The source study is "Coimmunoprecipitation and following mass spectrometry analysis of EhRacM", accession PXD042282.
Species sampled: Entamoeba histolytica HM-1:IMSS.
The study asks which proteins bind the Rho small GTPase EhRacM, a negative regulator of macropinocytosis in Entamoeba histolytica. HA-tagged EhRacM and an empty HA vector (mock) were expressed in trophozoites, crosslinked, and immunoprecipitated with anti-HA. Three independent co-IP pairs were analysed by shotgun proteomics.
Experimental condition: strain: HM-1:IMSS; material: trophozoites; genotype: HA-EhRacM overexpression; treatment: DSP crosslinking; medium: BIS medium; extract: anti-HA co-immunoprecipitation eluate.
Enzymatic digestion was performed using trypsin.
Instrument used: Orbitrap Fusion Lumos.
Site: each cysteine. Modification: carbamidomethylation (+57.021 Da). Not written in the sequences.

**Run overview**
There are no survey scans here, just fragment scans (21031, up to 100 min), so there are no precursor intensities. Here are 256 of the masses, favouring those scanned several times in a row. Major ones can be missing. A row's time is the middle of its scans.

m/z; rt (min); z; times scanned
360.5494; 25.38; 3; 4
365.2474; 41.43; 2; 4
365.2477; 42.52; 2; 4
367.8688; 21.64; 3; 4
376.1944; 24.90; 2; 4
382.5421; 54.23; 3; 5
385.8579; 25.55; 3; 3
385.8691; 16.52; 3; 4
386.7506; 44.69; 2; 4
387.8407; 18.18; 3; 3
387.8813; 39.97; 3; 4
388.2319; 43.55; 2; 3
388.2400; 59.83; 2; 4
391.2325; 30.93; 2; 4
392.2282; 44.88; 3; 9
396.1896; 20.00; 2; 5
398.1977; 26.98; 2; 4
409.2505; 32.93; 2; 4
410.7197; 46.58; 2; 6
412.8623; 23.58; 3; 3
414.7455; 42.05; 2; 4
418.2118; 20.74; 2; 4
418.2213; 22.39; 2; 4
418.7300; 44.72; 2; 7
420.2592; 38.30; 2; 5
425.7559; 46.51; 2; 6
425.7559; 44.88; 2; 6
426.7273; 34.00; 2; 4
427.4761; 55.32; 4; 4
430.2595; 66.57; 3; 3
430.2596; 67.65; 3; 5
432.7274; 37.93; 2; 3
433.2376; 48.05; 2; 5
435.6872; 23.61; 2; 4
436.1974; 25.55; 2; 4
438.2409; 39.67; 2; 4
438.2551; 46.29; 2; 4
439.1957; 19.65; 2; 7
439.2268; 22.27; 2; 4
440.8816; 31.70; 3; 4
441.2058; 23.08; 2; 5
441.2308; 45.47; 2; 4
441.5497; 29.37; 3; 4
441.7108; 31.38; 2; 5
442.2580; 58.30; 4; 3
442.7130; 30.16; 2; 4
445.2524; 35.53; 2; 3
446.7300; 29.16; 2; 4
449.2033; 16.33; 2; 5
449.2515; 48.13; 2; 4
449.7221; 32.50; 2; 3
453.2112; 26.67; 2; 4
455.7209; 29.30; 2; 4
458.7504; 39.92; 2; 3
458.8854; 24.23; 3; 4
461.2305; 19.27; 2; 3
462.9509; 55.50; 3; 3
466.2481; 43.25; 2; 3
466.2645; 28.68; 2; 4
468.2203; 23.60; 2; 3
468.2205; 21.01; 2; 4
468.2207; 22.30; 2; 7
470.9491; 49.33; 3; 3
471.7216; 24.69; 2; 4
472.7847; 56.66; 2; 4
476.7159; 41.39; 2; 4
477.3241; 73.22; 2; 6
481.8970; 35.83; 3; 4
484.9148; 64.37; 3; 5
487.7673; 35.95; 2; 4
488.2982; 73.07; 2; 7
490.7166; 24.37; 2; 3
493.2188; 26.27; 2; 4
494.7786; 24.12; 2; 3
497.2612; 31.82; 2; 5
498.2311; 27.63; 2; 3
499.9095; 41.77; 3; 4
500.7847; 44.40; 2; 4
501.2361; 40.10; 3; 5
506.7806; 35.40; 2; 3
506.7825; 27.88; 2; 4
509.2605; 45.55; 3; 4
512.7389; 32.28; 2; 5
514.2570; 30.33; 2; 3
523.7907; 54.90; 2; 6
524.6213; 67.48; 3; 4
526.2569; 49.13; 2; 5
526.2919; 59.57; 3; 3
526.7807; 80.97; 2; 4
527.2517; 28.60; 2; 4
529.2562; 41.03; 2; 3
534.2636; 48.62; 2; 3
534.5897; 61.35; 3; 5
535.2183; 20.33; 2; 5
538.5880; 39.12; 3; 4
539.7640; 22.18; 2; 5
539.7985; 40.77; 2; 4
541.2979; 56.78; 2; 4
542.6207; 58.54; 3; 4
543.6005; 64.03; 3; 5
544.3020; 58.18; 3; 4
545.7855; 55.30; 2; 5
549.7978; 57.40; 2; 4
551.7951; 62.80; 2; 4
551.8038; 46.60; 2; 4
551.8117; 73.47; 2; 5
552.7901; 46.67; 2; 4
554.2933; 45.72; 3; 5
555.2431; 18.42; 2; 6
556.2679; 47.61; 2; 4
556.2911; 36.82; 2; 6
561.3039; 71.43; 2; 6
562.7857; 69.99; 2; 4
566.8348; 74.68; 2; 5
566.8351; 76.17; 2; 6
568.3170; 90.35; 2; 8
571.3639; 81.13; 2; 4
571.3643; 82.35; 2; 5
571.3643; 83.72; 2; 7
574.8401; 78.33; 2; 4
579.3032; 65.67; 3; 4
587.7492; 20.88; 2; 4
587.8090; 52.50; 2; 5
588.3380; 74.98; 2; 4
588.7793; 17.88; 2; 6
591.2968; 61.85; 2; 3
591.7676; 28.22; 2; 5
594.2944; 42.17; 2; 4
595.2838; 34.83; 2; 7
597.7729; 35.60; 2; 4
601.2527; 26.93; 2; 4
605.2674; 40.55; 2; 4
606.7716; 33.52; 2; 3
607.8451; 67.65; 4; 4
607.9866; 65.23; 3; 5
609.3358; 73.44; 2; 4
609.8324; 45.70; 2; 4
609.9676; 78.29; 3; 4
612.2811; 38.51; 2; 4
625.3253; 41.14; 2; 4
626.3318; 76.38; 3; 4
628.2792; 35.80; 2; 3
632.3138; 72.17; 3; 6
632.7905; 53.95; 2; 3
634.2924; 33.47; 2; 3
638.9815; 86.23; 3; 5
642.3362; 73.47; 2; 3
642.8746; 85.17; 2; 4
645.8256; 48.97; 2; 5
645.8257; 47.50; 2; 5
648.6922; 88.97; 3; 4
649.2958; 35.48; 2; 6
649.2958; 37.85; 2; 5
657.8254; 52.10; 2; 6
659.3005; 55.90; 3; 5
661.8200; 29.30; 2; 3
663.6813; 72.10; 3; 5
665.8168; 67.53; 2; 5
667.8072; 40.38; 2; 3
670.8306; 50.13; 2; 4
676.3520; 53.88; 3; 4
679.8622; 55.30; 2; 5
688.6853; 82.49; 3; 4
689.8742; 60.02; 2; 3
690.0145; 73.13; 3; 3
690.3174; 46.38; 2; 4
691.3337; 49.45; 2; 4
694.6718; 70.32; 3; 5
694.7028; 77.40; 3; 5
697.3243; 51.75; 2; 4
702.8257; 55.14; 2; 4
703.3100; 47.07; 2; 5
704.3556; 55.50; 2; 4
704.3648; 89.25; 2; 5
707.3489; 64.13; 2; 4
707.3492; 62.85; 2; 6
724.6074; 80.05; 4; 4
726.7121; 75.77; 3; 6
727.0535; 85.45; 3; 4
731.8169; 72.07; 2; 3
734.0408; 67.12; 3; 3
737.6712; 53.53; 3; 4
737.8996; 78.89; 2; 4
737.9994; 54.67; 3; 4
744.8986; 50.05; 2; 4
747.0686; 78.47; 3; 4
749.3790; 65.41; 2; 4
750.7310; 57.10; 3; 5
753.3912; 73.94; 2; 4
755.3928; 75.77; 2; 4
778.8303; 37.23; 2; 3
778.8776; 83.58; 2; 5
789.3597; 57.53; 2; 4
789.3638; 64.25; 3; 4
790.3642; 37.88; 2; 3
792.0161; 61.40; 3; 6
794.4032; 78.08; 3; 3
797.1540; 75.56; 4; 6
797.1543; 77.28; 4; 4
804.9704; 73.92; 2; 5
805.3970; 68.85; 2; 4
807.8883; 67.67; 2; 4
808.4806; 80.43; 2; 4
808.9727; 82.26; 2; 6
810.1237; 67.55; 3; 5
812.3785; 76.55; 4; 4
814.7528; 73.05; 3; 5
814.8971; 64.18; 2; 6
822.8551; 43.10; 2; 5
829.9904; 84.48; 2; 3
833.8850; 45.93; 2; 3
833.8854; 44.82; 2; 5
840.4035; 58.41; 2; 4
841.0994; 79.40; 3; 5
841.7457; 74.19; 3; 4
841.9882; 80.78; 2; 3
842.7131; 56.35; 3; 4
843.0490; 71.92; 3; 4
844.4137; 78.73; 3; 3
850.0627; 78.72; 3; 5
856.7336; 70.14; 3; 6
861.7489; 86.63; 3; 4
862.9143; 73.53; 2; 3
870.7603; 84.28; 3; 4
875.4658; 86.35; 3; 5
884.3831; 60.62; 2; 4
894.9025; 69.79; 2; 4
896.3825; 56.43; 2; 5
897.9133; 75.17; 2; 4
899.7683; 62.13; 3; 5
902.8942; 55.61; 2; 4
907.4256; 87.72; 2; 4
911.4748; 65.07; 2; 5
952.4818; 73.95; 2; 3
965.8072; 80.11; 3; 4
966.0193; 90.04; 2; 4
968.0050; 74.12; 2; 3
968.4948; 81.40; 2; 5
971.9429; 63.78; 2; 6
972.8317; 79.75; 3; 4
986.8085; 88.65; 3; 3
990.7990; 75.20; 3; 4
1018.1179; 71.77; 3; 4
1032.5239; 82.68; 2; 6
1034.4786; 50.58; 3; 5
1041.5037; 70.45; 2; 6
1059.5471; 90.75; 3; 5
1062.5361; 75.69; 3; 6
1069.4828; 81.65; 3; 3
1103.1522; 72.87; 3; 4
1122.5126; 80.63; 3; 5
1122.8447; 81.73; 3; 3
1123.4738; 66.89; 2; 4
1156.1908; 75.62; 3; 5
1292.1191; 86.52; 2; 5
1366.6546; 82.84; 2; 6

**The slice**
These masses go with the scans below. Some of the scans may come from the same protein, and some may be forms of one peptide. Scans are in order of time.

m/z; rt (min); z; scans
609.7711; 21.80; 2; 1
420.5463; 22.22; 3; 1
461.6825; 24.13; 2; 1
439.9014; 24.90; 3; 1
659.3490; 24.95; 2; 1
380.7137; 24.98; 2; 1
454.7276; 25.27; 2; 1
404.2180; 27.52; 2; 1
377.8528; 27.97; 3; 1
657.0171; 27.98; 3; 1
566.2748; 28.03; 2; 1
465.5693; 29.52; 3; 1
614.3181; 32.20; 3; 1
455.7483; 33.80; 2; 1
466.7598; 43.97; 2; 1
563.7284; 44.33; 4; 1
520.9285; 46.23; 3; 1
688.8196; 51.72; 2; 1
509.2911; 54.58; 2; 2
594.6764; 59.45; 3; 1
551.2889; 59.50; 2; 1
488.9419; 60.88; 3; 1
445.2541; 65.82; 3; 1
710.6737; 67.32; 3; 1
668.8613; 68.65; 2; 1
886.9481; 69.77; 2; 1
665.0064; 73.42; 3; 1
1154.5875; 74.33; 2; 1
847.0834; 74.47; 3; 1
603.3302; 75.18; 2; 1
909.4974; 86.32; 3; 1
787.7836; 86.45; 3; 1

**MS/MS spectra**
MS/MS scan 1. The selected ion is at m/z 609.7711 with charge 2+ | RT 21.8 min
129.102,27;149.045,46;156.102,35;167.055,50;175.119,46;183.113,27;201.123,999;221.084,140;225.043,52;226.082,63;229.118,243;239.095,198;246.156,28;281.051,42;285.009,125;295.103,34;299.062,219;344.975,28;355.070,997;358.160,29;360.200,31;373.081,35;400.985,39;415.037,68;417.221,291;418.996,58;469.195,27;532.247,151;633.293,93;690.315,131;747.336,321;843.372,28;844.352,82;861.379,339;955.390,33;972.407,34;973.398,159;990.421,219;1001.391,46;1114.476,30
Matched peaks:
y1+: 175.12
a2+: 201.12
b2+: 229.12
y2+: 246.16
b3+: 358.16
y3+: 360.20
y4+: 417.22
y5+: 532.25
y6+: 633.29
y7+: 690.32
y8+: 747.34
y9-H2O+: 843.37
y9-NH3+: 844.35
y9+: 861.38
y10-H2O+: 972.41
y10+: 990.42
Peptide: DIENGGTDGNAR (confidence 99%)

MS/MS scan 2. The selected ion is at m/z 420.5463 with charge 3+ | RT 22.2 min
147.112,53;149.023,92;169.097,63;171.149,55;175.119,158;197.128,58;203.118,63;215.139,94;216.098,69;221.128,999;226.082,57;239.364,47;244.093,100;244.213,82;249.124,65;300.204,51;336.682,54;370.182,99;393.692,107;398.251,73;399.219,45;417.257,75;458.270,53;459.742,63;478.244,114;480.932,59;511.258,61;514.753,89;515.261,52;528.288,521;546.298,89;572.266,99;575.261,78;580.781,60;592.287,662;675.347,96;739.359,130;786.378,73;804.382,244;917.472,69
Matched peaks:
y1+: 175.12
y6-H2O++: 393.69
y3+: 417.26
y8-H2O++: 514.75
y4-H2O+: 528.29
y4+: 546.30
y9-NH3++: 572.27
y9++: 580.78
y5+: 675.35
y6-H2O+: 786.38
y6+: 804.38
y7+: 917.47
Peptide: VNEIEEENKR (confidence 99%)

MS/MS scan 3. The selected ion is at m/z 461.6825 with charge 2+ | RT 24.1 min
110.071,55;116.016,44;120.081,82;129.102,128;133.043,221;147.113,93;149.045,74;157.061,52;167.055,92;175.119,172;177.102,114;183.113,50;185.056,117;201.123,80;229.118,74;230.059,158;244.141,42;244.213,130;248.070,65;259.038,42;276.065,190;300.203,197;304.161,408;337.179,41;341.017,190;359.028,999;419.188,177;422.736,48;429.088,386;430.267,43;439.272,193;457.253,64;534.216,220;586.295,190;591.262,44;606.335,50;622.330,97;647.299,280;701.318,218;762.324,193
Matched peaks:
a1+: 133.04
y1+: 175.12
a2+: 248.07
b2+: 276.07
y2+: 304.16
y3+: 419.19
y4+: 534.22
y5+: 647.30
y6+: 762.32
Peptide: CDLDDER (confidence 99%)

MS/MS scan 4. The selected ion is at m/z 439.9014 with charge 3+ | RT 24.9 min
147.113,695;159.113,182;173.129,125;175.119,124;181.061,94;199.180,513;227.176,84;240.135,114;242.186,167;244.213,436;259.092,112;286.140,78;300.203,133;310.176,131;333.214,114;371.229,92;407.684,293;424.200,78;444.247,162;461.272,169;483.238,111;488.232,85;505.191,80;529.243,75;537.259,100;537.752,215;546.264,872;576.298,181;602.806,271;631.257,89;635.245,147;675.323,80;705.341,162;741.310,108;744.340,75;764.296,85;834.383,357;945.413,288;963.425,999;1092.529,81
Matched peaks:
y1+: 147.11
a2+: 199.18
b2+: 227.18
int. IK: 242.19
int. EE: 259.09
y3+: 333.21
int. IKE: 371.23
y4-NH3+: 444.25
y4+: 461.27
y9-H2O++: 537.26
y9-NH3++: 537.75
y9++: 546.26
y5+: 576.30
y10++: 602.81
y6+: 705.34
y7+: 834.38
y8-H2O+: 945.41
y8+: 963.43
Peptide: IIKEEEDQSVK (confidence 99%)

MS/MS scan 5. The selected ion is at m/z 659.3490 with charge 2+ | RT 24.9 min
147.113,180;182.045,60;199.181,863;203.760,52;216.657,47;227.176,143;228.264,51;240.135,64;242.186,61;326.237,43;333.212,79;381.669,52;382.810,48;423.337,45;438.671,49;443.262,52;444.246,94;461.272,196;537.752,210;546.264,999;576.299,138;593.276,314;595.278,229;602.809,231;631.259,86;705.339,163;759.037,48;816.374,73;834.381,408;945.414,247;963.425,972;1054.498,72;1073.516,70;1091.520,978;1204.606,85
Same neutral mass as scan 4, in a different charge state and at about the same time. Shared peaks include scan 4's y3+, y4+, y5+, y6+, y7+, y8+, y9++ and y10++.
Matched peaks:
y1+: 147.11
a2+: 199.18
b2+: 227.18
int. IK: 242.19
y3+: 333.21
y4-H2O+: 443.26
y4-NH3+: 444.25
y4+: 461.27
y9-NH3++: 537.75
y9++: 546.26
y5+: 576.30
y10++: 602.81
y6+: 705.34
y7-H2O+: 816.37
y7+: 834.38
y8-H2O+: 945.41
y8+: 963.43
b9-H2O+: 1054.50
y9-H2O+: 1073.52
y9+: 1091.52
y10+: 1204.61
Peptide: IIKEEEDQSVK (confidence 99%)

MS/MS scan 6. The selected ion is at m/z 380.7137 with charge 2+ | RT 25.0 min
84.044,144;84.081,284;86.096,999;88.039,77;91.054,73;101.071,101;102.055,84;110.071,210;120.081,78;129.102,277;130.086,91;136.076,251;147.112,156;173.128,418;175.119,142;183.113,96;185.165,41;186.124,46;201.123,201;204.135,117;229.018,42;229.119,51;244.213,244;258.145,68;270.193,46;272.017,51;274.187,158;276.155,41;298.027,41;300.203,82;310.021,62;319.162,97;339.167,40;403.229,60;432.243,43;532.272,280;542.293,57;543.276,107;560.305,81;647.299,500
Matched peaks:
Q-NH3 immonium: 84.04
K-NH3 immonium: 84.08
L/I immonium: 86.10
D immonium: 88.04
Q immonium: 101.07
y1-H2O+: 129.10
y1-NH3+: 130.09
y1+: 147.11
a2+: 173.13
b2-H2O+: 183.11
y2-H2O+: 186.12
b2+: 201.12
y2+: 204.14
int. ID: 229.12
y3+: 319.16
y4+: 432.24
y5-H2O+: 542.29
y5-NH3+: 543.28
y5+: 560.31
Peptide: TVQIDGK (confidence 99%)

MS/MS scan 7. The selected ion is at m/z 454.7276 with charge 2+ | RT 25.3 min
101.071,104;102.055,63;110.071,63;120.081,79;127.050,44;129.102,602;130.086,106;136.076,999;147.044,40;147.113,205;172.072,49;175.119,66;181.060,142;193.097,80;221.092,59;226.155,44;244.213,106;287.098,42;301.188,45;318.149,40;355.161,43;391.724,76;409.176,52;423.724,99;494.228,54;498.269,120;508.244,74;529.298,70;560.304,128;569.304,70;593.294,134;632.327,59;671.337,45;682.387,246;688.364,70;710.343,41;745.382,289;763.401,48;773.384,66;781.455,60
Matched peaks:
Q immonium: 101.07
E immonium: 102.06
y1-H2O+: 129.10
y1-NH3+: 130.09
Y immonium: 136.08
y1+: 147.11
int. GN: 172.07
a2+: 193.10
b2+: 221.09
y5+: 560.30
y6-NH3+: 671.34
y6+: 688.36
y7+: 745.38
Peptide: YGQGNLEK (confidence 99%)

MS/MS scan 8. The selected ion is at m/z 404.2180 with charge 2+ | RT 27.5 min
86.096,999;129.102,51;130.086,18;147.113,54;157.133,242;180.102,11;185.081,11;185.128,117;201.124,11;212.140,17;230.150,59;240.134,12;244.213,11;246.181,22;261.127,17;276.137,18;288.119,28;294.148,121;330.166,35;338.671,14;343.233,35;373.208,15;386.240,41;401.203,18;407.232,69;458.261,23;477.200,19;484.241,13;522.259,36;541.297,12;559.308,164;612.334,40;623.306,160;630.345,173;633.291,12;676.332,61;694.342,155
Matched peaks:
L/I immonium: 86.10
y1-H2O+: 129.10
y1-NH3+: 130.09
y1+: 147.11
a2+: 157.13
b2+: 185.13
y2-CH4SO+: 230.15
int. IM[Oxidation]: 261.13
y2-H2O+: 276.14
int. ATD: 288.12
y2+: 294.15
int. TDI: 330.17
y6-H2O++: 338.67
y3-CH4SO+: 343.23
a4+: 373.21
b4+: 401.20
y3+: 407.23
y4-CH4SO+: 458.26
int. TDIM[Oxidation]: 477.20
y4+: 522.26
y5-CH4SO+: 559.31
y5+: 623.31
y6-CH4SO+: 630.35
y6-H2O+: 676.33
y6+: 694.34
Peptide: IATDIM[Oxidation]K (confidence 99%)

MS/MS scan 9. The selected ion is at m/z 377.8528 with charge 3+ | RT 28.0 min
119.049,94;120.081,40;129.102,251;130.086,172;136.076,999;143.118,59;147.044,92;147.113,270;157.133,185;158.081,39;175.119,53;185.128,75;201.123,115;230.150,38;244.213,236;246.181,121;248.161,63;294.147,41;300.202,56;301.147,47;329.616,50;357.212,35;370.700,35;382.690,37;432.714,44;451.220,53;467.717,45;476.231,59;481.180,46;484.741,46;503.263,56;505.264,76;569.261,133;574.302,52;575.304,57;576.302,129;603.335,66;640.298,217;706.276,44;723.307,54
Matched peaks:
y1-H2O+: 129.10
y1-NH3+: 130.09
Y immonium: 136.08
y1+: 147.11
y2+: 246.18
y3-H2O+: 357.21
y6++: 370.70
y8-NH3++: 476.23
int. NNHD: 481.18
y8++: 484.74
y5+: 603.34
Peptide: YNNHDIEVK (confidence 99%)

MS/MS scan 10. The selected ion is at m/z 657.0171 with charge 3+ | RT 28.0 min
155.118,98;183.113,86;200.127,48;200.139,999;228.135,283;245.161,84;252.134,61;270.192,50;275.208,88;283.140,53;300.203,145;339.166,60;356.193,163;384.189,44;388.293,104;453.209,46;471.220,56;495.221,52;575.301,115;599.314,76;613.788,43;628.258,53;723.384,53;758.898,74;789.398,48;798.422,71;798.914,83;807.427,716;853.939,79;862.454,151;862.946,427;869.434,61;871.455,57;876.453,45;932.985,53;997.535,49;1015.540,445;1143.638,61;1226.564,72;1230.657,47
Matched peaks:
a2+: 200.14
b2+: 228.14
y2+: 275.21
int. PAN: 283.14
b3-NH3+: 339.17
b3+: 356.19
int. PANT: 384.19
y3+: 388.29
int. PANTS: 471.22
int. PANTSK: 599.31
int. PSEQAD: 628.26
y13++: 723.38
y14++: 758.90
y15-H2O++: 798.42
y15-NH3++: 798.91
y15++: 807.43
y16-H2O++: 862.45
y16-NH3++: 862.95
y16++: 871.46
y9-H2O+: 997.54
y9+: 1015.54
y10+: 1143.64
Peptide: NIQPANTSKPSEQADLKK (confidence 99%)

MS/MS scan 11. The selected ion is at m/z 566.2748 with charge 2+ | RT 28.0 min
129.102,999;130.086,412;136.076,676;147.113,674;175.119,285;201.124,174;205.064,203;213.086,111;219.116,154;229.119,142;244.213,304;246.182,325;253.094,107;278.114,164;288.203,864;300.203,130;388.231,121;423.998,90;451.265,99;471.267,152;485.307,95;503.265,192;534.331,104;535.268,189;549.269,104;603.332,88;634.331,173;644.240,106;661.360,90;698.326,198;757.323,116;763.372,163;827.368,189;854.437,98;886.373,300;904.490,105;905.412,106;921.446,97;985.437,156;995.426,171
The same neutral mass as scan 9, at another charge and at about the same time. The peaks in common include scan 9's y1+, y2+ and y5+.
Matched peaks:
y1-H2O+: 129.10
y1-NH3+: 130.09
Y immonium: 136.08
y1+: 147.11
y2+: 246.18
b2+: 278.11
y5+: 603.33
b5+: 644.24
b6+: 757.32
y7+: 854.44
b7+: 886.37
b8+: 985.44
Peptide: YNNHDIEVK (confidence 99%)
Probable second peptide in the scan: M[Oxidation]GTEYM[Oxidation]VNR [z=2] - y1+ 175.12, b2+ 205.06, y3+ 388.23, y4+ 535.27, y5+ 698.33, y6+ 827.37

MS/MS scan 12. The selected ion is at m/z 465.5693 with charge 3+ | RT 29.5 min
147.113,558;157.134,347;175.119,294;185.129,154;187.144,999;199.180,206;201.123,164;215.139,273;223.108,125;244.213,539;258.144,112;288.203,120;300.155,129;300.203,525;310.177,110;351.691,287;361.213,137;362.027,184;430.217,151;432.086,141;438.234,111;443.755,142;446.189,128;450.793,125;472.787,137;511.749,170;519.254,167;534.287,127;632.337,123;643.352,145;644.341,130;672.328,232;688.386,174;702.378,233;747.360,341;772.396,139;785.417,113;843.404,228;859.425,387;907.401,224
Matched peaks:
y1+: 147.11
a2+: 187.14
b2+: 215.14
y7++: 430.22
y8++: 511.75
y5+: 643.35
y6+: 772.40
y7+: 859.43
Peptide: TIASYSEENPRK (confidence 99%)

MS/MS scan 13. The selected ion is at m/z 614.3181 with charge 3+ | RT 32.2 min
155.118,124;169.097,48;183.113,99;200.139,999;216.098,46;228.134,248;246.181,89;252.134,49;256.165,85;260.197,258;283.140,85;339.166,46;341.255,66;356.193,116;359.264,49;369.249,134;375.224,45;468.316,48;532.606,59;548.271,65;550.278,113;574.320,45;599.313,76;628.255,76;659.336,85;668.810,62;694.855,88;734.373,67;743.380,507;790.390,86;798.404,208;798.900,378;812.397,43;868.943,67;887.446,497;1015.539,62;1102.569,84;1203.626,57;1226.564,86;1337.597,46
Relative to scan 10, the neutral mass is about 128.10 Da lighter. The peaks in common include that scan's b2+ and b3+. Moved by the same mass, divided by the ion's charge: scan 10's y3+ to 260.20 (y2+ here), y9+ to 887.45 (y8+ here), y10+ to 1015.54 (y9+ here), y13++ to 659.34 (y12++ here), y14++ to 694.86 (y13++ here).
Matched peaks:
int. PA: 169.10
a2+: 200.14
int. NT: 216.10
b2+: 228.13
y2+: 260.20
int. PAN: 283.14
b3-NH3+: 339.17
b3+: 356.19
y3+: 375.22
y5+: 574.32
int. PANTSK: 599.31
int. PSEQAD: 628.26
y12++: 659.34
y13++: 694.86
y14-H2O++: 734.37
y14++: 743.38
y7+: 790.39
y15-H2O++: 798.40
y15-NH3++: 798.90
y8+: 887.45
y9+: 1015.54
y10+: 1102.57
y11+: 1203.63
Peptide: NIQPANTSKPSEQADLK (confidence 99%)

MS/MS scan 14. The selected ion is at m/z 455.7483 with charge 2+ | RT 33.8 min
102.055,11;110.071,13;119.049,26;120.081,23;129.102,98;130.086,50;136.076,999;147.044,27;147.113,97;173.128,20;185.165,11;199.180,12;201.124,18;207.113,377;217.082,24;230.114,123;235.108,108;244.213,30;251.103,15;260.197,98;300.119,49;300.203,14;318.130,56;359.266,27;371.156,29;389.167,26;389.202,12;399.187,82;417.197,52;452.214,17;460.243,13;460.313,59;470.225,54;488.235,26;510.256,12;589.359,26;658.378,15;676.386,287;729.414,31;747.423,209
Matched peaks:
E immonium: 102.06
y1-H2O+: 129.10
y1-NH3+: 130.09
Y immonium: 136.08
y1+: 147.11
int. TV-CO: 173.13
int. TV: 201.12
a2+: 207.11
int. SE: 217.08
b2+: 235.11
y2+: 260.20
int. SET-H2O: 300.12
int. SET: 318.13
y3+: 359.27
int. ASET: 389.17
int. SETV: 417.20
y4+: 460.31
y5+: 589.36
y6-H2O+: 658.38
y6+: 676.39
y7-H2O+: 729.41
y7+: 747.42
Peptide: YASETVIK (confidence 99%)

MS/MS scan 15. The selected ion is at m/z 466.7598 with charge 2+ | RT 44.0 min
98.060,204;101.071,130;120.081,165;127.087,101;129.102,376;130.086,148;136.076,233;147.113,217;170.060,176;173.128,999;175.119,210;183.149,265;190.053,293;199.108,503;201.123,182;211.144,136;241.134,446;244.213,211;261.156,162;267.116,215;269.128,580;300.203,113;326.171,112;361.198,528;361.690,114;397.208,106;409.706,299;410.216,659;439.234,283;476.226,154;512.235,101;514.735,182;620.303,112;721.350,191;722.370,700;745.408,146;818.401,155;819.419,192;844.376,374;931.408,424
Matched peaks:
y1-H2O+: 129.10
y1-NH3+: 130.09
Y immonium: 136.08
y1+: 147.11
a2+: 183.15
b2+: 211.14
int. PID: 326.17
y6++: 361.69
y3+: 397.21
y7++: 410.22
y4+: 512.24
y6+: 722.37
y7+: 819.42
Peptide: IPPIDYSK (confidence 99%)

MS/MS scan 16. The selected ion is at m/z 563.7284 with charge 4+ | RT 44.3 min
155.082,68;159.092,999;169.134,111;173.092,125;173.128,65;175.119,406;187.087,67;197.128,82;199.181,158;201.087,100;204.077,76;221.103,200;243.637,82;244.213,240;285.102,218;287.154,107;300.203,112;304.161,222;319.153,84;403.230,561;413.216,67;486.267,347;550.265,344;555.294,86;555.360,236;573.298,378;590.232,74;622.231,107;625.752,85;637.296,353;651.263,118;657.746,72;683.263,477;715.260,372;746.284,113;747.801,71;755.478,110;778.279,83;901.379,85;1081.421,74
Matched peaks: -
Peptide: no reliable match

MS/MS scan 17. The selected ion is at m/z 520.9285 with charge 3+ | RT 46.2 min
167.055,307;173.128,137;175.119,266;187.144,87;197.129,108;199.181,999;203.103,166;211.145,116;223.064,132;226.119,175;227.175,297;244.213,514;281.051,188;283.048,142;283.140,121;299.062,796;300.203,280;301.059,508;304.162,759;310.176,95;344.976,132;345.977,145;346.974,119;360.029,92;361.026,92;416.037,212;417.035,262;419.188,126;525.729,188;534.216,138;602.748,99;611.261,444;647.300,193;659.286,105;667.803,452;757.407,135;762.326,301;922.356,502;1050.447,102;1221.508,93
Relative to scan 3, the neutral mass is about 638.41 Da heavier. The peaks in common include that scan's y1+, y2+, y3+, y4+, y5+ and y6+.
Matched peaks:
y1+: 175.12
a2+: 199.18
b2+: 227.18
y2+: 304.16
y3+: 419.19
y8++: 525.73
y4+: 534.22
y10-NH3++: 602.75
y10++: 611.26
y5+: 647.30
y11-NH3++: 659.29
y11++: 667.80
y6+: 762.33
y7+: 922.36
y8+: 1050.45
y10+: 1221.51
Peptide: LLIGNKCDLDDER (confidence 99%)

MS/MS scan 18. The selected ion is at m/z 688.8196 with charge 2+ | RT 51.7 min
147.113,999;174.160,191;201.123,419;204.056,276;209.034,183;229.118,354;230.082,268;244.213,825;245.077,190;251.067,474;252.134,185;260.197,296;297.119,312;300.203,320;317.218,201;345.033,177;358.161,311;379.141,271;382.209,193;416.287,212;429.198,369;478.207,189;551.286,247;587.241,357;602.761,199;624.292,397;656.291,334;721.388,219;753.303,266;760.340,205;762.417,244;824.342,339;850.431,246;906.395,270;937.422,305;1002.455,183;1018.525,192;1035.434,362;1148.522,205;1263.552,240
Matched peaks:
y1+: 147.11
a2+: 201.12
b2+: 229.12
int. DIE: 358.16
y7+: 906.40
y8+: 1035.43
y9+: 1148.52
y10+: 1263.55
Peptide: IDIENNESEWK (confidence 99%)

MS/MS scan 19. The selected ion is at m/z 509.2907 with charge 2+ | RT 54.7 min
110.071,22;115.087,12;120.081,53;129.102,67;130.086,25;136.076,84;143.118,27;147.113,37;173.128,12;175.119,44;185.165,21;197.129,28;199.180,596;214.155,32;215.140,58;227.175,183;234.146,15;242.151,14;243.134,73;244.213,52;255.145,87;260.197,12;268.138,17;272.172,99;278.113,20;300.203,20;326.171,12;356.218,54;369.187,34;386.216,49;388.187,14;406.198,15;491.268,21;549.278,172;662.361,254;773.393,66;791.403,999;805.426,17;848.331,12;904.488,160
Matched peaks:
Y immonium: 136.08
y1+: 175.12
a2+: 199.18
int. IE-CO: 215.14
b2+: 227.18
int. IE: 243.13
y2-NH3+: 255.15
y2+: 272.17
int. YN: 278.11
b3+: 356.22
y3-NH3+: 369.19
y3+: 386.22
int. ELY-H2O: 388.19
int. ELY: 406.20
y4+: 549.28
y5+: 662.36
y6-H2O+: 773.39
y6+: 791.40
y7+: 904.49
Peptide: IIELYNPR (confidence 99%)

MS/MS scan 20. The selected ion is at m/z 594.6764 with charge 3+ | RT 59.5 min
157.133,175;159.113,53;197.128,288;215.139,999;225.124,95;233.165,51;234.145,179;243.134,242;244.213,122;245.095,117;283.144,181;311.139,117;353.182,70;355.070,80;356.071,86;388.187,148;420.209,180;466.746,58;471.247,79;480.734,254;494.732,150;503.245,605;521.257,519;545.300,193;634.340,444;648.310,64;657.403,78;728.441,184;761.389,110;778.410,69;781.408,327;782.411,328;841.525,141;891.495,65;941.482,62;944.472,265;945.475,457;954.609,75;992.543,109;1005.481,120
Matched peaks:
a2+: 215.14
b2-H2O+: 225.12
b2+: 243.13
b3-H2O+: 353.18
y6+: 657.40
y7+: 728.44
y8+: 841.53
y9+: 954.61
Peptide: EIQAGSEILIASGRPLK (confidence 90%)
Probable second peptide in the scan: EIYFITGESK [z=2] - y2+ 234.15, y4+ 420.21, y5+ 521.26, y6+ 634.34, y7+ 781.41, y8+ 944.47

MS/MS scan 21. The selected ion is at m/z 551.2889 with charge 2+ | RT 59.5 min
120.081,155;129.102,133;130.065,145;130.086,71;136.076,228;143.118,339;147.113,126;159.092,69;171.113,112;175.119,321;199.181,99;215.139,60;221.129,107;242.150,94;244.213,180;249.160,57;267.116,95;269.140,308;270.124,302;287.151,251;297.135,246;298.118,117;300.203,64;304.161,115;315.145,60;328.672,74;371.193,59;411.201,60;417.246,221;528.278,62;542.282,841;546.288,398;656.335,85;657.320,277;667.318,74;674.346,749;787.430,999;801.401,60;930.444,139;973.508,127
Matched peaks:
W immonium: 159.09
y1+: 175.12
int. LQ: 242.15
a2+: 287.15
b2-H2O+: 297.14
b2-NH3+: 298.12
y2+: 304.16
b2+: 315.15
y5-H2O++: 328.67
int. LQE: 371.19
b3-NH3+: 411.20
y3+: 417.25
y4-H2O+: 528.28
prec-H2O++: 542.28
y4+: 546.29
y5-H2O+: 656.34
y5-NH3+: 657.32
b5-H2O+: 667.32
y5+: 674.35
y6+: 787.43
y7+: 973.51
Peptide: QWLQEIER (confidence 99%)

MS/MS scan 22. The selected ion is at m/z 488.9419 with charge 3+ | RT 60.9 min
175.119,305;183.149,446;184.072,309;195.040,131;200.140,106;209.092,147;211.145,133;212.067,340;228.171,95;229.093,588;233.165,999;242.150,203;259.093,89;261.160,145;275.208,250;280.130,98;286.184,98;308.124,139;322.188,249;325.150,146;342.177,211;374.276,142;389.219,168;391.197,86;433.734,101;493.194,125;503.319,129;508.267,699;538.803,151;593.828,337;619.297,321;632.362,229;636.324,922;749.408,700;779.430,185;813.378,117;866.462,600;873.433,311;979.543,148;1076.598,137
Matched peaks:
a2+: 233.17
b2+: 261.16
y2+: 275.21
y3+: 374.28
b3+: 389.22
y7++: 433.73
int. SFEE: 493.19
y4+: 503.32
y9++: 538.80
y10-H2O++: 593.83
y5+: 632.36
y6+: 779.43
y7+: 866.46
y8+: 979.54
y9+: 1076.60
Peptide: FIQPISFEEVKK (confidence 99%)
Probable second peptide in the scan: NNLQWFR [z=2] - y1+ 175.12, b2+ 229.09, y2+ 322.19, b3+ 342.18, y3+ 508.27, y4+ 636.32, y5+ 749.41

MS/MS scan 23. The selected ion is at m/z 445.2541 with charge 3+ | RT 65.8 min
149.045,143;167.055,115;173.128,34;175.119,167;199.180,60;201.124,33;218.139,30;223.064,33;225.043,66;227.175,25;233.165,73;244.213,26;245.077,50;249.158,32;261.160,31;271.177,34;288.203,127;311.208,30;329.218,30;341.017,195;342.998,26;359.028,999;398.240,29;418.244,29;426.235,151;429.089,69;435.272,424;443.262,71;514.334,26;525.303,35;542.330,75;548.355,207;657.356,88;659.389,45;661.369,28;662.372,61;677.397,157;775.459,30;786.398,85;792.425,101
Matched peaks:
int. SL-CO: 173.13
y1+: 175.12
int. SL: 201.12
y3++: 218.14
int. LF-CO: 233.17
int. DE: 245.08
int. LF: 261.16
y2-NH3+: 271.18
y2+: 288.20
b3-H2O+: 311.21
b3+: 329.22
y3-NH3+: 418.24
b4-NH3+: 426.24
y3+: 435.27
b4+: 443.26
a5+: 514.33
b5-NH3+: 525.30
b5+: 542.33
y4+: 548.36
b6+: 657.36
y5-H2O+: 659.39
y5+: 677.40
b7+: 786.40
y6+: 792.43
Peptide: KSLNVDELFIR (confidence 99%)

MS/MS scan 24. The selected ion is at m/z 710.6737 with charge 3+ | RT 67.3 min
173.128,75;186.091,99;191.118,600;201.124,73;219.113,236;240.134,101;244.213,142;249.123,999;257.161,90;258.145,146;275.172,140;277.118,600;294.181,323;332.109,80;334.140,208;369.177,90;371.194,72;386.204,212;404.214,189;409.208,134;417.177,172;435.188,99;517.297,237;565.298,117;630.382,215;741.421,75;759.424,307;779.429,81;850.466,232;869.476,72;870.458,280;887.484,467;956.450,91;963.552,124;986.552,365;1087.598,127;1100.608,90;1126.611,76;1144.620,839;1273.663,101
Matched peaks:
a2+: 191.12
b2+: 219.11
y2+: 294.18
int. DDT: 332.11
b3+: 334.14
y3+: 409.21
y5+: 565.30
y7+: 779.43
y8+: 850.47
y17++: 956.45
y9+: 963.55
y10+: 1100.61
Peptide: FADDTYTDTHIATIGVDFK (confidence 98%)
Probable second peptide in the scan: FEGTVQELLEQK [z=2] - y2+ 275.17, b2+ 277.12, y3+ 404.21, b4+ 435.19, y4+ 517.30, y5+ 630.38, y6+ 759.42, y7+ 887.48, y8+ 986.55, y9+ 1087.60, y10+ 1144.62, y11+ 1273.66

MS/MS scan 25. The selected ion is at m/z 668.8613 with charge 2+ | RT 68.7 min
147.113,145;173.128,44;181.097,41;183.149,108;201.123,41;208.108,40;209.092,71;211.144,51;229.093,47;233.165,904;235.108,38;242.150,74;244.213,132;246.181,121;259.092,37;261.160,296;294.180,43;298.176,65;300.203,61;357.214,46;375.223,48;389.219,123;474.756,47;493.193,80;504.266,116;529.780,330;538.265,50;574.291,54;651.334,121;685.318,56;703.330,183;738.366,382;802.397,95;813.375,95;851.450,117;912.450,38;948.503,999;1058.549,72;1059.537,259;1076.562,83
Compared with scan 22, the neutral mass is about 128.10 Da lighter. Shared peaks include that scan's b2+ and b3+. Moved by the same mass: scan 22's y2+ to 147.11 (y1+ here), y3+ to 246.18 (y2+ here), y4+ to 375.22 (y3+ here), y5+ to 504.27 (y4+ here), y6+ to 651.33 (y5+ here).
Matched peaks:
y1+: 147.11
int. IS-CO: 173.13
int. PI-CO: 183.15
int. IS: 201.12
int. PI: 211.14
a2+: 233.17
int. SF: 235.11
int. IQ: 242.15
y2+: 246.18
int. EE: 259.09
b2+: 261.16
int. PIS: 298.18
y3-H2O+: 357.21
y3+: 375.22
b3+: 389.22
y8++: 474.76
int. SFEE: 493.19
y4+: 504.27
y9-H2O++: 529.78
int. PISFE: 574.29
y5+: 651.33
int. PISFEE: 703.33
y6+: 738.37
y7+: 851.45
y8+: 948.50
y9-H2O+: 1058.55
y9-NH3+: 1059.54
y9+: 1076.56
Peptide: FIQPISFEEVK (confidence 99%)

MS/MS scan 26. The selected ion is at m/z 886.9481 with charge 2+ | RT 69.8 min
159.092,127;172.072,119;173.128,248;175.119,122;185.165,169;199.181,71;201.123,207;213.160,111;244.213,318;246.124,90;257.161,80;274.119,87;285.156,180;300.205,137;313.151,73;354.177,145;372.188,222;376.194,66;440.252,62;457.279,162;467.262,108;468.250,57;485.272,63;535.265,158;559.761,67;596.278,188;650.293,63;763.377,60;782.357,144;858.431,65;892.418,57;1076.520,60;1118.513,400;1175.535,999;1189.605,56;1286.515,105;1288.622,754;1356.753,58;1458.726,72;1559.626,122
Matched peaks:
int. NG: 172.07
a2+: 173.13
y1+: 175.12
b2+: 201.12
int. ING: 285.16
b4-H2O+: 354.18
b4+: 372.19
a5+: 457.28
b5-H2O+: 467.26
b5-NH3+: 468.25
b5+: 485.27
y4+: 535.27
y9++: 559.76
y5+: 650.29
y6+: 763.38
y7+: 892.42
y9+: 1118.51
y10+: 1175.54
y11+: 1288.62
y13+: 1458.73
Peptide: SINGILGPEEIDCISR (confidence 99%)

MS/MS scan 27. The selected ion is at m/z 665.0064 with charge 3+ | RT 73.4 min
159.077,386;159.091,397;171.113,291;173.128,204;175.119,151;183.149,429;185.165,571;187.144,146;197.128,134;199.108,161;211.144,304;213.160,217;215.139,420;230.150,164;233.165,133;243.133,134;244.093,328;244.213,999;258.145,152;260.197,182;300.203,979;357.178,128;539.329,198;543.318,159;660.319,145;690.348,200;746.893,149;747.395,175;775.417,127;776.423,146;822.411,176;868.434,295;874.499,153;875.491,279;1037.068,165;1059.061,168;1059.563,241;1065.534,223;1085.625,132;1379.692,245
Matched peaks:
b2+: 159.08
W immonium: 159.09
a3+: 230.15
b3+: 258.15
y2+: 260.20
int. NEI: 357.18
y11++: 690.35
y12++: 746.89
y12++ isotope: 747.40
y6+: 822.41
y14++: 868.43
y8+: 1065.53
y11+: 1379.69
Peptide: TGVNEISNIDKFNDWLK (confidence 90%)

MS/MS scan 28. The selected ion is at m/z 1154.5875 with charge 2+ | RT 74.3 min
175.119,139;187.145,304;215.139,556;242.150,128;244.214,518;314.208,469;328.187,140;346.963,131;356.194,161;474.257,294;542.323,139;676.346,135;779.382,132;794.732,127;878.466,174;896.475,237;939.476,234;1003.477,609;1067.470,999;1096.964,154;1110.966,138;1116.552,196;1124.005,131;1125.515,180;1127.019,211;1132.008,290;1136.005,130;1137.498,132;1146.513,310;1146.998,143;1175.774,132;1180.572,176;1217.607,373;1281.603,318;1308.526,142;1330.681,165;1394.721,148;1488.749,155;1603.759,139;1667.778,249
Matched peaks:
a2+: 187.15
b2+: 215.14
b3+: 314.21
int. VLD: 328.19
y4+: 474.26
b5+: 542.32
b9-H2O+: 896.48
y9-CH4SO+: 1003.48
y9+: 1067.47
y10+: 1180.57
y11-CH4SO+: 1217.61
y11+: 1281.60
y15+: 1667.78
Peptide: TIVLDVDGTLTLPTM[Oxidation]M[Oxidation]TPTEK (confidence 90%)

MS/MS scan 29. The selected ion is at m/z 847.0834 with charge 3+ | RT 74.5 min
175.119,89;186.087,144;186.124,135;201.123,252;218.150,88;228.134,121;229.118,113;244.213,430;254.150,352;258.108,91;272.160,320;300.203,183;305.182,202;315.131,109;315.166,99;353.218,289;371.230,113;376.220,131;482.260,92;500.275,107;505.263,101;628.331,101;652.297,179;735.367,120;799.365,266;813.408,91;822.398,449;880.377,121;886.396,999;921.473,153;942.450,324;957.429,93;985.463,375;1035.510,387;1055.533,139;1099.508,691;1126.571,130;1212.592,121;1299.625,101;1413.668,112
Matched peaks:
int. QG: 186.09
y2-NH3+: 201.12
y2+: 218.15
int. LN: 228.13
int. VE: 229.12
b3-H2O+: 254.15
int. EQ: 258.11
b3+: 272.16
y3+: 305.18
int. EQG: 315.13
int. NSL: 315.17
b4-H2O+: 353.22
b4+: 371.23
y4+: 376.22
b5-H2O+: 482.26
b5+: 500.28
y5+: 505.26
b6+: 628.33
y6+: 652.30
y7-CH4SO+: 735.37
y7+: 799.37
b8+: 813.41
y8-CH4SO+: 822.40
y8+: 886.40
y9-CH4SO+: 921.47
b9+: 942.45
y9+: 985.46
y10-CH4SO+: 1035.51
b10+: 1055.53
y10+: 1099.51
b11+: 1126.57
y11+: 1212.59
y12+: 1299.63
y13+: 1413.67
Peptide: AVTVEQGQELANSLNVSFM[Oxidation]EASAK (confidence 99%)

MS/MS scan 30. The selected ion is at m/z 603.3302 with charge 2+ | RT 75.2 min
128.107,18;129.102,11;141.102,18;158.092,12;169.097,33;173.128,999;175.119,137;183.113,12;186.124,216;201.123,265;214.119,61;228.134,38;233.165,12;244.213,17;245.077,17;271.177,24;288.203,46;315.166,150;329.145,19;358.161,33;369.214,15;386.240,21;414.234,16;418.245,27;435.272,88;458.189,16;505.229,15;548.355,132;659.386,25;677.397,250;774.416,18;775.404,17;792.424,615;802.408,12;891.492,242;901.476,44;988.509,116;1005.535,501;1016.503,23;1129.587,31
Compared with scan 23, the neutral mass is about 128.09 Da lighter. The peaks in common include that scan's y1+, y2+, y3+, y4+, y5+ and y6+. Shifted by that mass: that scan's b3+ to 201.12 (b2+ here), b4+ to 315.17 (b3+ here), b5+ to 414.23 (b4+ here).
Matched peaks:
y1-NH3+: 158.09
a2+: 173.13
y1+: 175.12
b2-H2O+: 183.11
int. NV-CO: 186.12
b2+: 201.12
int. NV: 214.12
int. LN: 228.13
int. DE: 245.08
y2-NH3+: 271.18
y2+: 288.20
b3+: 315.17
int. NVD: 329.15
int. DEL: 358.16
a4+: 386.24
b4+: 414.23
y3-NH3+: 418.25
y3+: 435.27
int. NVDE: 458.19
int. DELF: 505.23
y4+: 548.36
y5-H2O+: 659.39
y5+: 677.40
y6-H2O+: 774.42
y6-NH3+: 775.40
y6+: 792.42
y7+: 891.49
y8-NH3+: 988.51
y8+: 1005.54
Peptide: SLNVDELFIR (confidence 99%)

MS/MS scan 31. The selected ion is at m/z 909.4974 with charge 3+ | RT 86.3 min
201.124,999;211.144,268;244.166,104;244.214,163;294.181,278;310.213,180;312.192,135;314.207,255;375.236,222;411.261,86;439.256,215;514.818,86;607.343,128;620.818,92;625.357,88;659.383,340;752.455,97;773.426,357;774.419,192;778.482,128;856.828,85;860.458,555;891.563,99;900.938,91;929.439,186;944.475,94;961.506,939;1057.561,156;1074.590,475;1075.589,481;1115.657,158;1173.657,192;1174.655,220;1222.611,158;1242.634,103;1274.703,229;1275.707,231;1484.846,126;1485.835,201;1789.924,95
Matched peaks:
b2+: 201.12
int. IP: 211.14
int. PIT-H2O: 294.18
int. VIP: 310.21
int. PIT: 312.19
b3+: 314.21
y3+: 375.24
b4+: 411.26
int. PIVE: 439.26
int. PIVESV: 625.36
y6+: 659.38
b7+: 752.46
y7+: 773.43
y8+: 860.46
y9-NH3+: 944.48
y9+: 961.51
y10-NH3+: 1057.56
y10+: 1074.59
y10+ isotope: 1075.59
y11+: 1173.66
y11+ isotope: 1174.66
b12+: 1242.63
y12+: 1274.70
y12+ isotope: 1275.71
y14+: 1484.85
Peptide: TVIPIVESVGCSPITVLTSNGNLTVR (confidence 99%)

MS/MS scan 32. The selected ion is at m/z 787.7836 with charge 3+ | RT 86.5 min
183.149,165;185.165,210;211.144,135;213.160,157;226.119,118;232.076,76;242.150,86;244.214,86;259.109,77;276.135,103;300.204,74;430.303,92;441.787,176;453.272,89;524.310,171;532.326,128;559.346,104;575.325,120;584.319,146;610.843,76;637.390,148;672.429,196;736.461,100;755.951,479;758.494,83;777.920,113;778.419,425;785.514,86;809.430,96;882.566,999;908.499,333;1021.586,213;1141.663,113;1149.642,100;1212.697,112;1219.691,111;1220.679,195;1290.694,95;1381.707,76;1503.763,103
Matched peaks:
int. PL-CO: 183.15
a2+: 185.17
int. PL: 211.14
b2+: 213.16
int. AC: 232.08
int. IQ: 242.15
y4+: 430.30
y8++: 441.79
int. PIIE: 453.27
int. PIIEA: 524.31
y5+: 559.35
b10++: 575.33
b5+: 584.32
b11++: 610.84
int. PIIEAL: 637.39
y6+: 672.43
y7+: 785.51
y8+: 882.57
b8+: 908.50
b9+: 1021.59
y10+: 1141.66
b10+: 1149.64
y11+: 1212.70
b11+: 1220.68
Peptide: VLAYHPLNIQACVPIIEALVK (confidence 99%)

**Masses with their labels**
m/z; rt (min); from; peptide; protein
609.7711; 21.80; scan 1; DIENGGTDGNAR; Haloacid dehalogenase-like hydrolase (C4LSN2)
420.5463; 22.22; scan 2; VNEIEEENKR; Uncharacterized protein (C4LSX9)
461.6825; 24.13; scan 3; CDLDDER; Rab family GTPase (A0A8U0WPG2)
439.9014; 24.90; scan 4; IIKEEEDQSVK; Haloacid dehalogenase-like hydrolase (C4LSN2)
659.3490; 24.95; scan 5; IIKEEEDQSVK; Haloacid dehalogenase-like hydrolase (C4LSN2)
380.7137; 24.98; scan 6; TVQIDGK; Rab family GTPase (A0A8U0WPG2)
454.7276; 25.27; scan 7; YGQGNLEK; Uncharacterized protein (C4LSX9)
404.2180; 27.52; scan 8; IATDIM[Oxidation]K; Rab family GTPase (A0A8U0WPG2)
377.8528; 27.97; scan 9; YNNHDIEVK; Haloacid dehalogenase-like hydrolase (C4LSN2)
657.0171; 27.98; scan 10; NIQPANTSKPSEQADLKK; Rab family GTPase (A0A8U0WPG2)
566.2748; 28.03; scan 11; YNNHDIEVK; Haloacid dehalogenase-like hydrolase (C4LSN2)
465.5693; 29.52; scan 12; TIASYSEENPRK; Uncharacterized protein (C4LSX9)
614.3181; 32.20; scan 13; NIQPANTSKPSEQADLK; Rab family GTPase (A0A8U0WPG2)
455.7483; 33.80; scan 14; YASETVIK; Rab family GTPase (A0A8U0WPG2)
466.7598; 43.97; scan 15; IPPIDYSK; Haloacid dehalogenase-like hydrolase (C4LSN2)
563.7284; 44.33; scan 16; unassigned; -
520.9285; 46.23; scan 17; LLIGNKCDLDDER; Rab family GTPase (A0A8U0WPG2)
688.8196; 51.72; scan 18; IDIENNESEWK; Uncharacterized protein (C4LSX9)
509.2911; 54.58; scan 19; IIELYNPR; Haloacid dehalogenase-like hydrolase (C4LSN2)
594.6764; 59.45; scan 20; EIQAGSEILIASGRPLK; Haloacid dehalogenase-like hydrolase (C4LSN2)
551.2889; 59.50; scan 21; QWLQEIER; Rab family GTPase (A0A8U0WPG2)
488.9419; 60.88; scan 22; FIQPISFEEVKK; Haloacid dehalogenase-like hydrolase (C4LSN2)
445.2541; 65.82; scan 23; KSLNVDELFIR; Rab family GTPase (A0A8U0WPG2)
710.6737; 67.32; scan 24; FADDTYTDTHIATIGVDFK; Rab family GTPase (A0A8U0WPG2)
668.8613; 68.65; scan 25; FIQPISFEEVK; Haloacid dehalogenase-like hydrolase (C4LSN2)
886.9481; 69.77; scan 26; SINGILGPEEIDCISR; Uncharacterized protein (C4LSX9)
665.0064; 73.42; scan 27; TGVNEISNIDKFNDWLK; Uncharacterized protein (C4LSX9)
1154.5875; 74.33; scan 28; TIVLDVDGTLTLPTM[Oxidation]M[Oxidation]TPTEK; Haloacid dehalogenase-like hydrolase (C4LSN2)
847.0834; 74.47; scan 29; AVTVEQGQELANSLNVSFM[Oxidation]EASAK; Rab family GTPase (A0A8U0WPG2)
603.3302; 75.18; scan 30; SLNVDELFIR; Rab family GTPase (A0A8U0WPG2)
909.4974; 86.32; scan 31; TVIPIVESVGCSPITVLTSNGNLTVR; Haloacid dehalogenase-like hydrolase (C4LSN2)
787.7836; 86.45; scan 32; VLAYHPLNIQACVPIIEALVK; Haloacid dehalogenase-like hydrolase (C4LSN2)

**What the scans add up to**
- Scans 1, 4, 5, 9, 11, 15, 19, 20, 22, 25, 28, 31 and 32: 11 peptides of Haloacid dehalogenase-like hydrolase (EHI_151930, C4LSN2). These scans cover residues 8-28, 36-78, 84-104, 118-129, 136-154, 161-172, 201-209 and 215-222 of its 303 residues.
- Scans 2, 7, 12, 18, 26 and 27: 6 peptides of Uncharacterized protein (EHI_148090, C4LSX9). These scans cover residues 134-161, 258-268, 316-333 and 361-377 of its 440 residues.
- Scans 3, 6, 8, 10, 13, 14, 17, 21, 23, 24, 29 and 30: 12 peptides of Rab family GTPase (EHI_108610, A0A8U0WPG2). These scans cover residues 28-46, 49-55 and 101-189 of its 205 residues.